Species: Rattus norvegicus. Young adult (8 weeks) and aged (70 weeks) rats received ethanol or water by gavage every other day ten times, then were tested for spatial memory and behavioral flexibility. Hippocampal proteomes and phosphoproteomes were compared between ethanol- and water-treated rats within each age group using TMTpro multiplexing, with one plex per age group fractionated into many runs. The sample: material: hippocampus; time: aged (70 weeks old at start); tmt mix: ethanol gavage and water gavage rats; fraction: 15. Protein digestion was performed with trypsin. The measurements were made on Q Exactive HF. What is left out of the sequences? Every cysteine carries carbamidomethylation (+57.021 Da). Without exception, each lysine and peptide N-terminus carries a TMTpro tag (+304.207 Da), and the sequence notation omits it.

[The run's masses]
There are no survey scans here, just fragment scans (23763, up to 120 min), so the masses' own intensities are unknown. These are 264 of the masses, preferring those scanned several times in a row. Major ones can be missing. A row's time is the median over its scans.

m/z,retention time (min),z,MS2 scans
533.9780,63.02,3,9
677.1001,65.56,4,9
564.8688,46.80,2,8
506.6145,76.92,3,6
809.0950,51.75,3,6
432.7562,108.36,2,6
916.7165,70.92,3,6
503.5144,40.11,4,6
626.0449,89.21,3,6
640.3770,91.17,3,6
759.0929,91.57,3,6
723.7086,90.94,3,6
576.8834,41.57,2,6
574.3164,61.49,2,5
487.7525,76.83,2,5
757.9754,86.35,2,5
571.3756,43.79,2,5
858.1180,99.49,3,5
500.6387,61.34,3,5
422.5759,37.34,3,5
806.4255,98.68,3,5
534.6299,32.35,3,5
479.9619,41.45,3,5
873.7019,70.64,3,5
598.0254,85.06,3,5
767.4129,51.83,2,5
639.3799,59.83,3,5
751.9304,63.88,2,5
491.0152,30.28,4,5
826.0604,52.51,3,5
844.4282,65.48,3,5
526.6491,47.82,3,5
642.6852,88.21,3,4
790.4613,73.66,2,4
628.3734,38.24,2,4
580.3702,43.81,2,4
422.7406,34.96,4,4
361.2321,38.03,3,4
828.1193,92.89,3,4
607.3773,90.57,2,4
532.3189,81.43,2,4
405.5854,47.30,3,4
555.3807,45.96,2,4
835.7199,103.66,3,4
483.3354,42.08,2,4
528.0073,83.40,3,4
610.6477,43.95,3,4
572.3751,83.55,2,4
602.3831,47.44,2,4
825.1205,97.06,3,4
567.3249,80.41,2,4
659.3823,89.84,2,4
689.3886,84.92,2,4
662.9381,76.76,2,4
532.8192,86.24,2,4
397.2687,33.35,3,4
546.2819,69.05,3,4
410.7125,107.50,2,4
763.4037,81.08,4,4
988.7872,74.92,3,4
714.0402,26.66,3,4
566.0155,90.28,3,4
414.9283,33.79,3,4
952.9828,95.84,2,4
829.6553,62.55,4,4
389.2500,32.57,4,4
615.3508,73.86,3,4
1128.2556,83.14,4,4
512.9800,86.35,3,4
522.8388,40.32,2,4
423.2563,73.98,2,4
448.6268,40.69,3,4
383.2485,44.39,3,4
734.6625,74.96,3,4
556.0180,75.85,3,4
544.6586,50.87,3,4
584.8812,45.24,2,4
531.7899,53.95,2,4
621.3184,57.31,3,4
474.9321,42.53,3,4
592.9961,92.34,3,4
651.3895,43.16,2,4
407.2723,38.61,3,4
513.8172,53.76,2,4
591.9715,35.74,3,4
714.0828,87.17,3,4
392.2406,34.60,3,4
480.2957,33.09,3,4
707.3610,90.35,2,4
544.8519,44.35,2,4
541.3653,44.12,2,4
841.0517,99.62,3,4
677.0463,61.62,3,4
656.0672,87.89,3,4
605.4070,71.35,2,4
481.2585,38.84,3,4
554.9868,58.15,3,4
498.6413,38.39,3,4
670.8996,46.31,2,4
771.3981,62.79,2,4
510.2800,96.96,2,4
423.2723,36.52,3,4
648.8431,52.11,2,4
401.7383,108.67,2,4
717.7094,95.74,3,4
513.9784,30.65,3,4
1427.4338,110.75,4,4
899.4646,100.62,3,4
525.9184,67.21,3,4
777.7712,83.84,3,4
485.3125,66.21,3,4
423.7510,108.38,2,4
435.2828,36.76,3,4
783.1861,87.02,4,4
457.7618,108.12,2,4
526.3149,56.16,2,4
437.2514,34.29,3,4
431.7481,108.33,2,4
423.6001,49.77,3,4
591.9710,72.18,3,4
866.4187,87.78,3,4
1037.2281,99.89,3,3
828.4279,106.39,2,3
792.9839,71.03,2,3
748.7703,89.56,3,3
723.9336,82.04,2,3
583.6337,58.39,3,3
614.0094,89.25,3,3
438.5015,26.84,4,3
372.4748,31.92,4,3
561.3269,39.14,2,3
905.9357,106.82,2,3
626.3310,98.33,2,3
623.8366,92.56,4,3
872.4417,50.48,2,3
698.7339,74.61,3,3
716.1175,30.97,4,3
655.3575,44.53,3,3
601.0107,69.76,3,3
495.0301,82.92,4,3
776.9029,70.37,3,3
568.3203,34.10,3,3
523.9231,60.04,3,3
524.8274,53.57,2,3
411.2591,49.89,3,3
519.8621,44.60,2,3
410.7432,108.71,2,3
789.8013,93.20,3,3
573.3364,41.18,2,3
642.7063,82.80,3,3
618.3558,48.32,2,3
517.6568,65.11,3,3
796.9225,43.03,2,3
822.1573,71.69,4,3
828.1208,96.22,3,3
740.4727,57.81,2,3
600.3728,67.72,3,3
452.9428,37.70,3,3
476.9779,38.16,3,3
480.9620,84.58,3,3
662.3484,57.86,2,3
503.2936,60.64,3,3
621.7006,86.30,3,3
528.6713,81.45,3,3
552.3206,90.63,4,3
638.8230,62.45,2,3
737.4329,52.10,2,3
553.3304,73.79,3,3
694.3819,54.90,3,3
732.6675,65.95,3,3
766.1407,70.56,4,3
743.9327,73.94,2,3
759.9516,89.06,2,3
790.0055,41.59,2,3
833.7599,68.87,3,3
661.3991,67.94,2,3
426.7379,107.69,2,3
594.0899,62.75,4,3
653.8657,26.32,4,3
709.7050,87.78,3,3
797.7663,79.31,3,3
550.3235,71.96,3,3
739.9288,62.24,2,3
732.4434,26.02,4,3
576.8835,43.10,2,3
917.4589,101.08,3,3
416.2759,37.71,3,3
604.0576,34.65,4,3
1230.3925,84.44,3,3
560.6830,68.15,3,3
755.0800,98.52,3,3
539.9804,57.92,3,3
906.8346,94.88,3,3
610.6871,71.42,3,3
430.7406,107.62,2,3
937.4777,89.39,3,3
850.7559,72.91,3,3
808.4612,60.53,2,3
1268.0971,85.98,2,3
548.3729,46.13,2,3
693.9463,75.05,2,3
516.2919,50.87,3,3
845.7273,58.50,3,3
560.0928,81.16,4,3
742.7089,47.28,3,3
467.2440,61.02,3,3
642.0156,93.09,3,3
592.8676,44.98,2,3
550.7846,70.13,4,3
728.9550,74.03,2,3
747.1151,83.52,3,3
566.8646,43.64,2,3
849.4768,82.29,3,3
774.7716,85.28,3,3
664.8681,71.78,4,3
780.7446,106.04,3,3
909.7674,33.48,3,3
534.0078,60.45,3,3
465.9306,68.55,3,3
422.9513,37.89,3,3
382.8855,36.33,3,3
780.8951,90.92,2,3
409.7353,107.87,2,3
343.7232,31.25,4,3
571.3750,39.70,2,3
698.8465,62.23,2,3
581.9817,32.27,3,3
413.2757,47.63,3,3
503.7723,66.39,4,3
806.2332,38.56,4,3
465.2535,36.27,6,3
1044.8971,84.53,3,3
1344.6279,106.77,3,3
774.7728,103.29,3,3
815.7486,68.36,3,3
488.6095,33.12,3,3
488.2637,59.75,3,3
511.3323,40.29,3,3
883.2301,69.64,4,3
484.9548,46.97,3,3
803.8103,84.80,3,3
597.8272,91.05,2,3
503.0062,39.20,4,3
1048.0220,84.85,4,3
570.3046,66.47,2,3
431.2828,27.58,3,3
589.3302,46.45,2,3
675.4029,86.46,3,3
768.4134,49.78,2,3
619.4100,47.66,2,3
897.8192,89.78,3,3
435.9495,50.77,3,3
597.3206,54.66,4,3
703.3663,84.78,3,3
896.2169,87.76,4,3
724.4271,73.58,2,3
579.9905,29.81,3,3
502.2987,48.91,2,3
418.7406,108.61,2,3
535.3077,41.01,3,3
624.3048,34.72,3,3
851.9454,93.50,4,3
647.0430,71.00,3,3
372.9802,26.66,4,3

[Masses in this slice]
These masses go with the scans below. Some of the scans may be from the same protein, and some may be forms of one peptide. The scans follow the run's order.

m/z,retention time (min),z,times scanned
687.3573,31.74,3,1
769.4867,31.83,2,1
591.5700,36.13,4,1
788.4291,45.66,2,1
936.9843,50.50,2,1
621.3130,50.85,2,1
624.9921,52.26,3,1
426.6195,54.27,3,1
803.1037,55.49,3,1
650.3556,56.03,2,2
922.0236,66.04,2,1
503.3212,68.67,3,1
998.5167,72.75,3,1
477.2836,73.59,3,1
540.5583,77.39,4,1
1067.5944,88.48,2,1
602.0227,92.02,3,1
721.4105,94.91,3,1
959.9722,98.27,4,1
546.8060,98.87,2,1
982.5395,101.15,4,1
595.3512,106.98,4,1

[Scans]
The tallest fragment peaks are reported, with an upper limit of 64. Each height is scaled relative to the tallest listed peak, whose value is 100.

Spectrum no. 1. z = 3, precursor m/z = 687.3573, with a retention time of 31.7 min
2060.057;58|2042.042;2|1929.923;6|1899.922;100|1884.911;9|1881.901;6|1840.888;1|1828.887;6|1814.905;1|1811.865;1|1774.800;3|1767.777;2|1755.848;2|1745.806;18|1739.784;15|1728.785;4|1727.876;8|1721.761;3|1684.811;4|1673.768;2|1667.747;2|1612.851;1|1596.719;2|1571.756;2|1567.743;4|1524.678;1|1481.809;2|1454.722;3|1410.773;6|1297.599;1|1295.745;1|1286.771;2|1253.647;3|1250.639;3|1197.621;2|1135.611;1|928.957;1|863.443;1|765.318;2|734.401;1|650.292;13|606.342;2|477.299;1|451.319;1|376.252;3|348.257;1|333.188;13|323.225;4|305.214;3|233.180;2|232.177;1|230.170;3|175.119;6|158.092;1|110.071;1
Suggested sequence: ATEQEKDAMDSAR
Certainty: 0.99
Source protein: Ecm29 proteasome adaptor and scaffold (Ecpas, A0A8I6A123)
Annotation:
158.092	y1-17
175.119	y1
305.214	cleaved tag
333.188	y3
348.257	a1
376.252	b1
477.299	b2
606.342	b3
650.292	y6
734.401	b4
765.318	y7
863.443	b5
1197.621	y8
1295.745	b6
1410.773	b7
1454.722	y10
1481.809	b8
1612.851	b9
1684.811	y12
1727.876	b10
1814.905	b11
2060.057	prec

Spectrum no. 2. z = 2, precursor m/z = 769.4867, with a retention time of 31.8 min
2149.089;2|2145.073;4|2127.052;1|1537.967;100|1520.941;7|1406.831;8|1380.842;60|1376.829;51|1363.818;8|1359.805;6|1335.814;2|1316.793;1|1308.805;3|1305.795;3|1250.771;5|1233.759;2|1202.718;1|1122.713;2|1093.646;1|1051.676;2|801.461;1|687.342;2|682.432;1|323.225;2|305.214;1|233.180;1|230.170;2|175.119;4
Suggested sequence: KTNVAQIR
Certainty: 0.90
Source protein: AMP deaminase 3 (Ampd3, O09178)
Annotation:
175.119	y1
305.214	cleaved tag
682.432	b7^2+
801.461	y7
1051.676	b4
1122.713	b5
1250.771	b6
1537.967	prec

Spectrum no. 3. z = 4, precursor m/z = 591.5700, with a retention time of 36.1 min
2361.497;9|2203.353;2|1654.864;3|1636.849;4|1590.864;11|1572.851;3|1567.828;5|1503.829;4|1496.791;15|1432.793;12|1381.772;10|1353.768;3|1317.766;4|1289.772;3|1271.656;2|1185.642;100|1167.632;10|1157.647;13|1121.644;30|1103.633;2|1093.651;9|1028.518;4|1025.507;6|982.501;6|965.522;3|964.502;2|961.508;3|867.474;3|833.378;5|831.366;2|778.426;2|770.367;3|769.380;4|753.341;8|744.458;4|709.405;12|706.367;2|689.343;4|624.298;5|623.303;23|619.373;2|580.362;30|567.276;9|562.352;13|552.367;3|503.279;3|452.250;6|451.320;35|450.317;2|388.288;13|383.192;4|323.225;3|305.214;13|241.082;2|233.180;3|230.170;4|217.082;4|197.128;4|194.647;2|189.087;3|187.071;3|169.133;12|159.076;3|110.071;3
Suggested sequence: M[+15.9949]DGEKPVDASEEK
Certainty: 0.99
Source protein: threonine--tRNA ligase (Tars1, A0A0G2K9V6)
Annotation:
159.076	internal AS
169.133	internal PV-28
187.071	internal GE
189.087	internal SE-28
197.128	internal PV
217.082	internal SE
305.214	cleaved tag
383.192	internal PVDA
451.320	y1
452.250	b1
503.279	b2-64
562.352	y2-18
567.276	b2
580.362	y2
619.373	internal GEK
624.298	b3
689.343	b4-64
709.405	y3
744.458	internal KPVD
753.341	b4
778.426	y4-18
867.474	y5
982.501	y6
1121.644	b5-64
1157.647	a5
1167.632	b5-18
1185.642	b5
1317.766	b7-64
1353.768	a7
1381.772	b7
1432.793	b8-64
1496.791	b8
1503.829	b9-64
1567.828	b9
1590.864	b10-64
1636.849	b10-18
1654.864	b10

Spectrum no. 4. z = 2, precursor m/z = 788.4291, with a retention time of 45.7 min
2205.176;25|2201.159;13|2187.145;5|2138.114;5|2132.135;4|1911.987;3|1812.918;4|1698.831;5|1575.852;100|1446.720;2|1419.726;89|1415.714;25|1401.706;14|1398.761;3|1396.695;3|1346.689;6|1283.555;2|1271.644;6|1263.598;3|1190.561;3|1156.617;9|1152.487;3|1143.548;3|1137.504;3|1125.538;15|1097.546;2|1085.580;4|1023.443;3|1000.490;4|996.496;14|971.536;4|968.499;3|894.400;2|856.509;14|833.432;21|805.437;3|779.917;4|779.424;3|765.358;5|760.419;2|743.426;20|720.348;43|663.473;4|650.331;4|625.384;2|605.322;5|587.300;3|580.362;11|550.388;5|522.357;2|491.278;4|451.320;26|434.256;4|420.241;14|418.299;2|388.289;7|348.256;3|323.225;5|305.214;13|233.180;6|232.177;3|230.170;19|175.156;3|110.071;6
Suggested sequence: DANDIYEK
Certainty: 0.99
Source protein: Chloride intracellular channel protein 6 (Clic6, Q811Q2)
Annotation:
305.214	cleaved tag
420.241	b1
451.320	y1
491.278	b2
580.362	y2
605.322	b3
720.348	b4
743.426	y3
779.424	prec-18^2+
779.917	prec-17^2+
805.437	a5
833.432	b5
856.509	y4
968.499	a6
971.536	y5
996.496	b6
1085.580	y6
1097.546	a7
1125.538	b7
1156.617	y7
1575.852	prec

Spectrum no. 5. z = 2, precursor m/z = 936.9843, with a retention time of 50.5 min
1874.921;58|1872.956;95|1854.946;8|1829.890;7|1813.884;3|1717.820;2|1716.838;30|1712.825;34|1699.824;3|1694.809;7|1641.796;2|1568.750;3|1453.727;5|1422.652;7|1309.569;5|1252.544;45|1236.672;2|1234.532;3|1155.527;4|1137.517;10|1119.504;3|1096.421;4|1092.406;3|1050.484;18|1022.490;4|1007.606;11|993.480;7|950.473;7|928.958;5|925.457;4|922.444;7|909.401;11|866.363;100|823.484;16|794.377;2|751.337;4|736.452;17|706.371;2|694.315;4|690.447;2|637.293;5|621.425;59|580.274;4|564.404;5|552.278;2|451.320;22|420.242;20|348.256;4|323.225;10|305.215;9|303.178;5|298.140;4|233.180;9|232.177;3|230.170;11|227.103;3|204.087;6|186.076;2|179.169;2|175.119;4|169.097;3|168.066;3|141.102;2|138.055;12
Suggested sequence: DCGGGDALSN[+0.9840]GIK
Certainty: 0.99
Source protein: Oxysterol-binding protein-related protein 1 (Osbpl1a, Q8K4M9)
Annotation:
305.215	cleaved tag
420.242	b1
451.320	y1
552.278	a2
564.404	y2
580.274	b2
621.425	y3
637.293	b3
694.315	b4
736.452	y4
751.337	b5
823.484	y5
866.363	b6
1007.606	y7
1022.490	a8
1050.484	b8
1119.504	b9-18
1137.517	b9
1234.532	b10-18
1236.672	y10
1252.544	b10
1309.569	b11
1422.652	b12
1453.727	y12
1872.956	prec

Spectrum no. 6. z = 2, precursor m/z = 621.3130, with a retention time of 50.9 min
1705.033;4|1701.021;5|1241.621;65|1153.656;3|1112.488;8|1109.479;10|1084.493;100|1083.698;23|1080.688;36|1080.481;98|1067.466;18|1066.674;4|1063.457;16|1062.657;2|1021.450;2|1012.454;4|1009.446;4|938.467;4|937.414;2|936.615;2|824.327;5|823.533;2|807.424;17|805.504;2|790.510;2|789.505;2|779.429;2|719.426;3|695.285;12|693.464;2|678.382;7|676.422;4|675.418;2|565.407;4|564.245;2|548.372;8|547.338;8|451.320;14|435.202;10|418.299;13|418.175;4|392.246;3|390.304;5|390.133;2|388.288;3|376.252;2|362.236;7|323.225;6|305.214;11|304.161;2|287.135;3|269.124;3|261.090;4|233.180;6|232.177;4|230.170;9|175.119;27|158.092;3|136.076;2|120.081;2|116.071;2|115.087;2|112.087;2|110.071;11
Suggested sequence: LEMEMER
Certainty: 0.99
Source protein: Unconventional myosin-XVIIIa (Myo18a, D3ZFD0)
Annotation:
112.087	R-17 immonium
158.092	y1-17
175.119	y1
287.135	y2-17
304.161	y2
305.214	cleaved tag
390.304	a1
418.175	y3-17
418.299	b1
435.202	y3
547.338	b2
564.245	y4
678.382	b3
695.285	y5
779.429	a4
807.424	b4
824.327	y6
938.467	b5
1241.621	prec

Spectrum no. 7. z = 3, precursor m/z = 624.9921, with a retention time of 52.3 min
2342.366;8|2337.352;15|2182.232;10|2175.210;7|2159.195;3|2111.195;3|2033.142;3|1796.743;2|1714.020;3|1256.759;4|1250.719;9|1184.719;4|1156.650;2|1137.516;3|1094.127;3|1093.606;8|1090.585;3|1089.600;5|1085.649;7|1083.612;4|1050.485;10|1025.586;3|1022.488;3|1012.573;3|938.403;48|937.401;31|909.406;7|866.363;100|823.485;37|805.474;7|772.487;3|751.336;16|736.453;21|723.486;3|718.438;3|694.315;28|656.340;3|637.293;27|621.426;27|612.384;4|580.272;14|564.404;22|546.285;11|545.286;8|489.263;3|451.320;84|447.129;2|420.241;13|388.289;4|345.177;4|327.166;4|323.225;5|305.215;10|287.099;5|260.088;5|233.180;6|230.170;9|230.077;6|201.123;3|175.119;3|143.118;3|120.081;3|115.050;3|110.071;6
Same neutral mass as scan 5, at another charge, but 2 min later. The peaks in common include that scan's b6, b8, b9, y1, y2, y3, y4 and y5.
Suggested sequence: DCGGGDALSN[+0.9840]GIK
Certainty: 0.90
Source protein: Oxysterol-binding protein-related protein 1 (Osbpl1a, Q8K4M9)
Annotation:
115.050	internal GG
201.123	internal LS
230.077	internal GGD
260.088	internal SN[+0.9840]G
287.099	internal GGGD
305.215	cleaved tag
420.241	b1
451.320	y1
564.404	y2
580.272	b2
621.426	y3
637.293	b3
694.315	b4
718.438	y4-18
736.453	y4
751.336	b5
805.474	y5-18
823.485	y5
866.363	b6
909.406	a7
937.401	b7
1022.488	a8
1050.485	b8
1137.516	b9

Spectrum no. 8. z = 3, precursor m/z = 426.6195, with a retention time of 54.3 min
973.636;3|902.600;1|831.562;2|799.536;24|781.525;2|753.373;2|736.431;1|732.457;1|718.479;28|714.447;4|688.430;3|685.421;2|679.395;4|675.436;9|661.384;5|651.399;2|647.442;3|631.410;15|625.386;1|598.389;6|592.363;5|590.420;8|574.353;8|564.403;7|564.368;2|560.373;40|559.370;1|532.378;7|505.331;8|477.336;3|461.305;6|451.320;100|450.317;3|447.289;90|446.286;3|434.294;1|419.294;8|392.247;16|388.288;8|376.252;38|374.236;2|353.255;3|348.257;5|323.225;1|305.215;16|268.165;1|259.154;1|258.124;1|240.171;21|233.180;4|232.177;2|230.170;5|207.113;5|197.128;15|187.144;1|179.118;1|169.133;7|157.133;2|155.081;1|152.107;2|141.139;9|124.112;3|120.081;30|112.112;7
Suggested sequence: AALVAPK
Certainty: 0.60
Other possibilities: AALAVPK, probability 0.20
Source protein: Uncharacterized protein (ENSRNOG00000067067, A0A8I6GEF2), if the peptide is right
Annotation (best match):
268.165	internal VAP
305.215	cleaved tag
348.257	a1
376.252	b1
419.294	a2
434.294	y1-17
447.289	b2
451.320	y1
532.378	a3
560.373	b3
718.479	y4
831.562	y5
902.600	y6

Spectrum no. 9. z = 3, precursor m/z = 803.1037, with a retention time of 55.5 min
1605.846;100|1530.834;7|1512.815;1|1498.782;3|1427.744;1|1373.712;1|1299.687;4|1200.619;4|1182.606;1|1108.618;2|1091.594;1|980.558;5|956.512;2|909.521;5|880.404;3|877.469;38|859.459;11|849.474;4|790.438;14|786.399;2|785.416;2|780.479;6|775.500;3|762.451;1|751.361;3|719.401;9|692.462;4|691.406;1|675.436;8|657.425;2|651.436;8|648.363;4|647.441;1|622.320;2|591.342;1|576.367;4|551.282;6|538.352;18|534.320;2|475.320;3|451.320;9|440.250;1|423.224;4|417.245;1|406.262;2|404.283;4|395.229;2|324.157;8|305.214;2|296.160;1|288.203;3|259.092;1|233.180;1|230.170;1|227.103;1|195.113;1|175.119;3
Suggested sequence: TQGGAASPPEVQAEELSK
Certainty: 0.99
Source protein: Golgin B1 (Golgb1, G3V6A8)
Annotation:
195.113	internal PP
227.103	internal PE
259.092	internal EE
305.214	cleaved tag
324.157	internal PPE
406.262	b1
423.224	internal PPEV
451.320	y1
534.320	b2
538.352	y2
551.282	internal PPEVQ
591.342	b3
622.320	internal PPEVQA
648.363	b4
651.436	y3
691.406	a5
719.401	b5
780.479	y4
790.438	b6
849.474	a7
859.459	b7-18
877.469	b7
909.521	y5
956.512	b8-18
980.558	y6
1091.594	y7-17
1108.618	y7
1182.606	b10-18
1200.619	b10
1299.687	b11
1427.744	b12
1498.782	b13
1512.815	y11-18
1530.834	y11

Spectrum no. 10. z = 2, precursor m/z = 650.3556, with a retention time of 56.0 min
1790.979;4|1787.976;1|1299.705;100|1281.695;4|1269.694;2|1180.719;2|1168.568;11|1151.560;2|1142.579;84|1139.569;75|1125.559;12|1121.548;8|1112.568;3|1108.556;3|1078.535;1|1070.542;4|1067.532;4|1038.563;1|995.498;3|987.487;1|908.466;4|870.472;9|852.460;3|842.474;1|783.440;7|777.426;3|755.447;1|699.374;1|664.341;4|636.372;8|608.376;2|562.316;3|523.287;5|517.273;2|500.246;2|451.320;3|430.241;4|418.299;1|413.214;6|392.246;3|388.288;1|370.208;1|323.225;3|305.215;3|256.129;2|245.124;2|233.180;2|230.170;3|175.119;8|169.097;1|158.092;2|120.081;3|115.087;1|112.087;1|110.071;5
Suggested sequence: SMIFSPASR
Certainty: 0.99
Source protein: Stromal interaction molecule 2 (Stim2, A0A8I6A6S4)
Annotation:
112.087	R-17 immonium
120.081	F immonium
158.092	y1-17
175.119	y1
245.124	y2-17
305.215	cleaved tag
392.246	b1
413.214	y4-17
430.241	y4
500.246	y5-17
517.273	y5
523.287	b2
608.376	a3
636.372	b3
664.341	y6
755.447	a4
777.426	y7
783.440	b4
842.474	a5
852.460	b5-18
870.472	b5
908.466	y8
1038.563	b7
1299.705	prec

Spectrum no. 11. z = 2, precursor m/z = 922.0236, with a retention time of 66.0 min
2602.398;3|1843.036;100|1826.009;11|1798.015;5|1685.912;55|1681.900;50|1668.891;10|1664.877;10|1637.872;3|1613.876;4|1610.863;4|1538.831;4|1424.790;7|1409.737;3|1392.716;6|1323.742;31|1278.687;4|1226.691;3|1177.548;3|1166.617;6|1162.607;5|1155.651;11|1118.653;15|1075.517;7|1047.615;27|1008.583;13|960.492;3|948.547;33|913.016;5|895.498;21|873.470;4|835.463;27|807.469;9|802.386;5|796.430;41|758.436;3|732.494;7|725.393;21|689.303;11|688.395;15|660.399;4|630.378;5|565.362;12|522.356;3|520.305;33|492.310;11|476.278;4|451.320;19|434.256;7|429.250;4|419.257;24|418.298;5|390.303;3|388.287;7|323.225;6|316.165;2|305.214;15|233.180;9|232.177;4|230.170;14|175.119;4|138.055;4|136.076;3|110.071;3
Suggested sequence: NTPAFLVACNK
Certainty: 0.99
Source protein: Signal recognition particle receptor subunit beta (Q7TP24)
Annotation:
305.214	cleaved tag
316.165	internal PAF
419.257	b1
429.250	internal PAFL
451.320	y1
492.310	a2
520.305	b2
565.362	y2
660.399	a4
688.395	b4
725.393	y3
796.430	y4
807.469	a5
835.463	b5
895.498	y5
913.016	prec-18^2+
948.547	b6
1008.583	y6
1047.615	b7
1118.653	b8
1155.651	y7
1226.691	y8
1278.687	b9
1323.742	y9
1392.716	b10
1424.790	y10
1843.036	prec

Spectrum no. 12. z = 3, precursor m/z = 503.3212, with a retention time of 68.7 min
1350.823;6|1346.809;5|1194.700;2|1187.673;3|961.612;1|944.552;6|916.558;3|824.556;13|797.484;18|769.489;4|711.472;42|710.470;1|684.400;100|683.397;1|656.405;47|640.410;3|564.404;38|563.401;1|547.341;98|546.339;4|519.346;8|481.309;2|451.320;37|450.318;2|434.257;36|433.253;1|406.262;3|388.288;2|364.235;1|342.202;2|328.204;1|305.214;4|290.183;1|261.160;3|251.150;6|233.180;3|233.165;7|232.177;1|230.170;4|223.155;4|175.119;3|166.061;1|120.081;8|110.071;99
Suggested sequence: ELHLFLK
Certainty: 0.99
Source protein: AMP deaminase 3 (Ampd3, O09178)
Annotation:
110.071	H immonium
120.081	F immonium
223.155	internal LH-28
233.165	internal LF-28
251.150	internal LH
261.160	internal LF
305.214	cleaved tag
364.235	internal LHL
406.262	a1
434.257	b1
451.320	y1
481.309	y5^2+
519.346	a2
547.341	b2
564.404	y2
656.405	a3
684.400	b3
711.472	y3
769.489	a4
797.484	b4
824.556	y4
916.558	a5
944.552	b5
961.612	y5

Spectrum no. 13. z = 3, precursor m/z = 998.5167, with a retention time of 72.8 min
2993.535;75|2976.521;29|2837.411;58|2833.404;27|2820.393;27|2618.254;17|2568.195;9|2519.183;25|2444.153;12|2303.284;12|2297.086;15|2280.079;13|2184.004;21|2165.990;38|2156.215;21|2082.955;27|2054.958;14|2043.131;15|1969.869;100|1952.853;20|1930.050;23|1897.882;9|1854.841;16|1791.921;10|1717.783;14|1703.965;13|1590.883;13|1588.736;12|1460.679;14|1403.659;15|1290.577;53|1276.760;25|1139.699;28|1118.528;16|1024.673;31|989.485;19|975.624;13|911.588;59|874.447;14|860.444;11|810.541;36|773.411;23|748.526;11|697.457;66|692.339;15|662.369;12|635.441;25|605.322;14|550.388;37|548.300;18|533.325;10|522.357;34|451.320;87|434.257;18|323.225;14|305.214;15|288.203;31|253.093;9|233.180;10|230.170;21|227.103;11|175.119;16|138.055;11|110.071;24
Suggested sequence: ENGPASEEGDLGQEHDITLFVK
Certainty: 0.99
Source protein: Chloride intracellular channel protein 6 (Clic6, Q811Q2)
Annotation:
110.071	H immonium
253.093	internal HD
305.214	cleaved tag
434.257	b1
451.320	y1
548.300	b2
550.388	y2
605.322	b3
697.457	y3
773.411	b5
810.541	y4
860.444	b6
911.588	y5
989.485	b7
1024.673	y6
1118.528	b8
1139.699	y7
1276.760	y8
1290.577	b10
1403.659	b11
1460.679	b12
1588.736	b13
1590.883	y11
1703.965	y12
1717.783	b14
1854.841	b15
1952.853	b16-17
1969.869	b16
2054.958	a17
2082.955	b17
2165.990	b18-18
2184.004	b18
2297.086	b19
2444.153	b20
2993.535	prec

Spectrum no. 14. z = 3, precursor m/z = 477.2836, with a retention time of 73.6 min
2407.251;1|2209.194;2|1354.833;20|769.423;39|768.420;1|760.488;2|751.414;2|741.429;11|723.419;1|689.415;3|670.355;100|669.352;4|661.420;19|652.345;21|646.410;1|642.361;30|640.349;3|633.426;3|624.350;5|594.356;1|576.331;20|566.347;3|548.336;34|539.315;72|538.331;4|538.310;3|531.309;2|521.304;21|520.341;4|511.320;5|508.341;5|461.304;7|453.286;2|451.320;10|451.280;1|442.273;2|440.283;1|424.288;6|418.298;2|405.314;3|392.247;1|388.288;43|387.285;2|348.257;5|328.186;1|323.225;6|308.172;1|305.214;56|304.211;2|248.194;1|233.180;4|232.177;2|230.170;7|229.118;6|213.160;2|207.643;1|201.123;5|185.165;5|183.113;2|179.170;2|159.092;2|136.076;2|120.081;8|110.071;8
Suggested sequence: no reliable match

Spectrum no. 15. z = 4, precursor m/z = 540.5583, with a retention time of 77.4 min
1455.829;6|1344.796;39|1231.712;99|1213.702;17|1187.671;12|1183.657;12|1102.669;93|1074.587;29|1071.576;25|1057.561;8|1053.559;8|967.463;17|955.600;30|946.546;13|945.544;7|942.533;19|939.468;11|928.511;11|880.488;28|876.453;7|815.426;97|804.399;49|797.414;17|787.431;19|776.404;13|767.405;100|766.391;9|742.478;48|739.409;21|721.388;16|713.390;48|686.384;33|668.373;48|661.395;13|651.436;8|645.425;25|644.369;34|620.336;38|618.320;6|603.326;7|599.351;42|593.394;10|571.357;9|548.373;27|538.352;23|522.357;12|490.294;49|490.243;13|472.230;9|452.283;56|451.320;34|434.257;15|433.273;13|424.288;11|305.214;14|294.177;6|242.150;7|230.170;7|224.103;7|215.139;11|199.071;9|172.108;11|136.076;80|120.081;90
Suggested sequence: FFSELEFGRPPPK
Certainty: 0.99
Source protein: Sorbin and SH3 domain containing 1 (Sorbs1, A0ABK0LDC1)
Annotation:
120.081	F immonium
305.214	cleaved tag
424.288	a1
451.320	y1
452.283	b1
490.243	internal EFGR
548.373	y2
571.357	a2
599.351	b2
645.425	y3
668.373	b3-18
686.384	b3
742.478	y4
787.431	a4
797.414	b4-18
815.426	b4
928.511	b5
955.600	y6
1057.561	b6
1102.669	y7
1213.702	y8-18
1231.712	y8
1344.796	y9
1455.829	y10-18

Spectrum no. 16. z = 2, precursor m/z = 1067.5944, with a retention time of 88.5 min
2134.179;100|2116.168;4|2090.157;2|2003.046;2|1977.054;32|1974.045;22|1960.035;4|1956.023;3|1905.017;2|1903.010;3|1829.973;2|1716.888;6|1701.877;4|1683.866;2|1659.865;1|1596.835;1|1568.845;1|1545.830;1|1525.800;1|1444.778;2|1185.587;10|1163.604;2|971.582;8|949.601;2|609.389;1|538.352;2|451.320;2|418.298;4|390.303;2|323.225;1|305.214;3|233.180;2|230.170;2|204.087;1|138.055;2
Suggested sequence: IGNTGGMLDNILASK with a sodium ion in place of a proton (+21.982 Da); the site is not settled
Certainty: 0.90
Source protein: ATP-citrate synthase (Acly, P16638)
Annotation:
305.214	cleaved tag
390.303	a1
418.298	b1
451.320	y1
538.352	y2
609.389	y3
949.601	y6
1185.587	b9
1444.778	y11
1525.800	b12
1545.830	y12
1568.845	a13
1596.835	b13
1659.865	y13
1683.866	b14
1716.888	y14
2134.179	prec

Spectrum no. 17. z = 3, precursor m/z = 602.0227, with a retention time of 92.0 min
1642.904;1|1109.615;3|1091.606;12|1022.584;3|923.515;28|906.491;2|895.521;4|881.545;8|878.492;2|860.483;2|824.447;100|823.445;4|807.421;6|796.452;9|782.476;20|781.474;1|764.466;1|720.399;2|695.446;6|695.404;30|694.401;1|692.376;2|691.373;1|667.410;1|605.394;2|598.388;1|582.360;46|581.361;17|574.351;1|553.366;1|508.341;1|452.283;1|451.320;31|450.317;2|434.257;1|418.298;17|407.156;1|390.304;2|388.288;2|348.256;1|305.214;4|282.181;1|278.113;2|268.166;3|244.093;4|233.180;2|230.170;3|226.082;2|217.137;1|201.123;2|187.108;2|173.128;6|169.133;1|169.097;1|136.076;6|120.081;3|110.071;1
Suggested sequence: LYNEVVSLMK
Certainty: 0.99
Source protein: Lysosomal acid lipase/cholesteryl ester hydrolase (Lipa, Q64194)
Annotation:
136.076	Y immonium
169.097	internal VS-18
173.128	internal SL-28
187.108	internal VS
201.123	internal SL
226.082	internal NE-18
244.093	internal NE
278.113	internal YN
305.214	cleaved tag
390.304	a1
407.156	internal YNE
418.298	b1
451.320	y1
553.366	a2
581.361	b2
582.360	y2
667.410	a3
695.404	b3
695.446	y3
764.466	y4-18
782.476	y4
796.452	a4
807.421	b4-17
824.447	b4
881.545	y5
895.521	a5
906.491	b5-17
923.515	b5
1022.584	b6
1091.606	b7-18
1109.615	b7

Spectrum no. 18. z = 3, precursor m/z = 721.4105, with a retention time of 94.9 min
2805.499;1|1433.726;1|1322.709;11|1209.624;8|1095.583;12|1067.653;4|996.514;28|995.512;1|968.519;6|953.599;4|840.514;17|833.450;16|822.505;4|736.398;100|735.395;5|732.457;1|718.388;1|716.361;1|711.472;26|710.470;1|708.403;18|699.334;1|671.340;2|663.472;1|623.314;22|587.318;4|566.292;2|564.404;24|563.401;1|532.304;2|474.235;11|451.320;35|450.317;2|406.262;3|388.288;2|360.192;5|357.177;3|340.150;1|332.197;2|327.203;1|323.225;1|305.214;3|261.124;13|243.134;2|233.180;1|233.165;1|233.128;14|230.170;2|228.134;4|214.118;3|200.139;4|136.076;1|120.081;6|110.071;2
Suggested sequence: TCGLPYVNLEFLK
Certainty: 0.99
Source protein: HECT domain E3 ubiquitin protein ligase 4 (Hectd4, A0A8I5ZZM0)
Annotation:
120.081	F immonium
136.076	Y immonium
200.139	internal NL-28
214.118	internal VN
228.134	internal NL
233.128	internal PY-28
243.134	internal LE
261.124	internal PY
305.214	cleaved tag
327.203	internal VNL
357.177	internal NLE
360.192	internal PYV
406.262	b1
451.320	y1
474.235	internal PYVN
564.404	y2
566.292	b2
587.318	internal PYVNL
623.314	b3
708.403	a4
711.472	y3
716.361	internal PYVNLE
718.388	b4-18
736.398	b4
822.505	y4-18
833.450	b5
840.514	y4
953.599	y5
968.519	a6
996.514	b6
1095.583	b7
1209.624	b8
1322.709	b9

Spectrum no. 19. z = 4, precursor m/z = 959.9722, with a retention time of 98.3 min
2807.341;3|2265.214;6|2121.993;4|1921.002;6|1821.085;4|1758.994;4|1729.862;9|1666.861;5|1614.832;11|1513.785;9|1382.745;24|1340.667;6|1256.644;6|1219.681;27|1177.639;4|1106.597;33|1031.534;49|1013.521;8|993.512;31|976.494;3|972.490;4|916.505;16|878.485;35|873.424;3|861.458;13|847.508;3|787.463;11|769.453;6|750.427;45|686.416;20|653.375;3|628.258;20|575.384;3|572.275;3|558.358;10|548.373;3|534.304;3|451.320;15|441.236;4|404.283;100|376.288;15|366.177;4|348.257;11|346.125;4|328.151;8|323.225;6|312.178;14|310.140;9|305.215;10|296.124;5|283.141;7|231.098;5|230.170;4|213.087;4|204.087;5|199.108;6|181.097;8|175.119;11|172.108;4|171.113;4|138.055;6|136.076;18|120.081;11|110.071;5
Suggested sequence: VPGQTEDPTELMLDNYDTMYLLDQPVLEHR
Certainty: 0.99
Source protein: LAS1-like, ribosome biogenesis factor (Las1l, A0A096MJM8)
Annotation:
110.071	H immonium
136.076	Y immonium
171.113	internal PT-28
175.119	y1
181.097	internal PT-18
199.108	internal PT
213.087	internal DP
231.098	internal TE
283.141	internal PGQ
305.215	cleaved tag
310.140	internal PTE-18
312.178	y2
328.151	internal PTE
346.125	internal TED
376.288	a1
404.283	b1
441.236	internal PTEL
558.358	b3
572.275	internal PTELM
628.258	internal PGQTED
653.375	y5
686.416	b4
750.427	y6
769.453	b5-18
787.463	b5
861.458	y7-17
878.485	y7
916.505	b6
976.494	y8-17
993.512	y8
1013.521	b7-18
1031.534	b7
1106.597	y9
1219.681	y10
1340.667	b10-18
1382.745	y11
1513.785	y12
1614.832	y13
1729.862	y14
2121.993	y17

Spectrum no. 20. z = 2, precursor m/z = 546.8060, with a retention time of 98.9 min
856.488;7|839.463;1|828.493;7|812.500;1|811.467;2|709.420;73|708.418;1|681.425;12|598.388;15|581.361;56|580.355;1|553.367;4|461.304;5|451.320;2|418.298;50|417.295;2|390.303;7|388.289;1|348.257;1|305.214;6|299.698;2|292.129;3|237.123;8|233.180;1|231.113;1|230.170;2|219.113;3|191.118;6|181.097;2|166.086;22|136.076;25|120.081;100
Suggested sequence: unknown

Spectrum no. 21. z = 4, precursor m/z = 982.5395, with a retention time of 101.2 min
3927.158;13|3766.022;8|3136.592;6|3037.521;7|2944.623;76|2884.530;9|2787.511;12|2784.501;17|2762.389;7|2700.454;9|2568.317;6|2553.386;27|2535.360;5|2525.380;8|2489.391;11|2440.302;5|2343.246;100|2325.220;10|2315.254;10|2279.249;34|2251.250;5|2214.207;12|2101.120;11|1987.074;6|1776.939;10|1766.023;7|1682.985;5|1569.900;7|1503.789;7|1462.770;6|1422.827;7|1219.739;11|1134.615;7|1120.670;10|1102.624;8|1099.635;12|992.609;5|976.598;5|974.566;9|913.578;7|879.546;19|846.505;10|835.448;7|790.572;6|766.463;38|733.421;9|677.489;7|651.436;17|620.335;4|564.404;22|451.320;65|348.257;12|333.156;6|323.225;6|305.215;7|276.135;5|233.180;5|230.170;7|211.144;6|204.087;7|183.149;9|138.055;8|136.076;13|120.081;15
Suggested sequence: WELLQQM[+15.9949]NVGTRPINLEPIFQGYIDSLK
Certainty: 0.99
Source protein: Keratin, type II cytoskeletal 2 epidermal (KRT2, P35908, Homo sapiens) (or a close relative), a common contaminant
Annotation:
120.081	F immonium
136.076	Y immonium
183.149	internal PI-28
211.144	internal PI
276.135	internal FQ
305.215	cleaved tag
333.156	internal FQG
451.320	y1
564.404	y2
620.335	b2
651.436	y3
733.421	b3
766.463	y4
846.505	b4
879.546	y5
974.566	b5
1099.635	y7
1102.624	b6
1462.770	b9
1776.939	b12
1987.074	b14
2101.120	b15
2214.207	b16
2279.249	b17-64
2315.254	a17
2325.220	b17-18
2343.246	b17
2440.302	b18
2489.391	b19-64
2525.380	a19
2535.360	b19-18
2553.386	b19
2700.454	b20
3927.158	prec

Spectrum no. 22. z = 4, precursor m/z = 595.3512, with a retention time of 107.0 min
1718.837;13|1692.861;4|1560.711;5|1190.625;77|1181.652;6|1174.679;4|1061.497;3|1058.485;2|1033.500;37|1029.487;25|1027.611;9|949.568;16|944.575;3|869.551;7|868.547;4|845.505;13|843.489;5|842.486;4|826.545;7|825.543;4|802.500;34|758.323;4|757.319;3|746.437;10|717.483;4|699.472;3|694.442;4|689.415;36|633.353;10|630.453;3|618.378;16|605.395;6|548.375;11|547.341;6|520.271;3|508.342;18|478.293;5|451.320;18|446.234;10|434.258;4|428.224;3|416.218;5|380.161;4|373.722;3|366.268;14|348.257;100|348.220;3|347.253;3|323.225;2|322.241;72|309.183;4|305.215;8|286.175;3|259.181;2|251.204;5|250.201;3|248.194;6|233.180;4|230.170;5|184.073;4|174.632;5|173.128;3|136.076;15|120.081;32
Suggested sequence: ELAALFYSVVVSTVSGK
Certainty: 0.99
Source protein: Ecm29 proteasome adaptor and scaffold (Ecpas, A0A8I6A123)
Annotation:
120.081	F immonium
136.076	Y immonium
286.175	internal SVV
305.215	cleaved tag
434.258	b1
451.320	y1
508.342	y2
547.341	b2
618.378	b3
689.415	b4
694.442	y4
802.500	b5
949.568	b6
1181.652	b8-18

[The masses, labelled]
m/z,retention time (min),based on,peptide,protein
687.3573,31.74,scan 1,ATEQEKDAMDSAR,Ecpas
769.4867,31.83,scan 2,KTNVAQIR,Ampd3
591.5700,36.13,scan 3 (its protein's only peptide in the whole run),M[+15.9949]DGEKPVDASEEK,Tars1 (rests on one peptide)
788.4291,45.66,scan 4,DANDIYEK,Clic6
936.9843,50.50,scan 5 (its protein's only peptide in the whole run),DCGGGDALSN[+0.9840]GIK,Osbpl1a (rests on one peptide)
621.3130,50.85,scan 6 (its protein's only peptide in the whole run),LEMEMER,Myo18a (rests on one peptide)
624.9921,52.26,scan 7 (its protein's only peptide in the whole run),DCGGGDALSN[+0.9840]GIK,Osbpl1a (rests on one peptide)
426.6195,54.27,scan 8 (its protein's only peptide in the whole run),AALVAPK (uncertain),"Uncharacterized protein (A0A8I6GEF2), if the peptide is right (rests on one peptide)"
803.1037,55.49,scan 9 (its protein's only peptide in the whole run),TQGGAASPPEVQAEELSK,Golgb1 (rests on one peptide)
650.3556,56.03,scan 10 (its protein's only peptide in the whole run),SMIFSPASR,Stim2 (rests on one peptide)
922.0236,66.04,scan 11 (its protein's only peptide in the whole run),NTPAFLVACNK,Signal recognition particle receptor subunit beta (Q7TP24) (rests on one peptide)
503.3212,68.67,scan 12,ELHLFLK,Ampd3
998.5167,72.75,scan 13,ENGPASEEGDLGQEHDITLFVK,Clic6
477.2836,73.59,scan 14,unlabelled,-
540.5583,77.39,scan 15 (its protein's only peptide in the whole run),FFSELEFGRPPPK,Sorbs1 (rests on one peptide)
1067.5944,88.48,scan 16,"IGNTGGMLDNILASK plus a sodium ion in place of a proton (+21.982 Da), site not determined",Acly
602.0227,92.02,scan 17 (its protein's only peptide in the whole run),LYNEVVSLMK,Lipa (rests on one peptide)
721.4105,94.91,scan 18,TCGLPYVNLEFLK,Hectd4
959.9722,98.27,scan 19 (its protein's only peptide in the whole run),VPGQTEDPTELMLDNYDTMYLLDQPVLEHR,Las1l (rests on one peptide)
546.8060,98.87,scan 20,unlabelled,-
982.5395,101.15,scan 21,WELLQQM[+15.9949]NVGTRPINLEPIFQGYIDSLK,"KRT2 of Homo sapiens (or a close relative), a contaminant"
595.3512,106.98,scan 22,ELAALFYSVVVSTVSGK,Ecpas

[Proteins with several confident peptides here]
- Scans 1 and 22: 2 peptides of Ecm29 proteasome adaptor and scaffold (Ecpas, A0A8I6A123). These scans cover residues 750-766 and 1358-1370 of its 1884 residues.
- Scans 2 and 12: 2 peptides of AMP deaminase 3 (Ampd3, O09178). These scans cover residues 510-516 and 729-736 of its 765 residues.
- Scans 4 and 13: 2 peptides of Chloride intracellular channel protein 6 (Clic6, Q811Q2). These scans cover residues 363-384 and 495-502 of its 612 residues.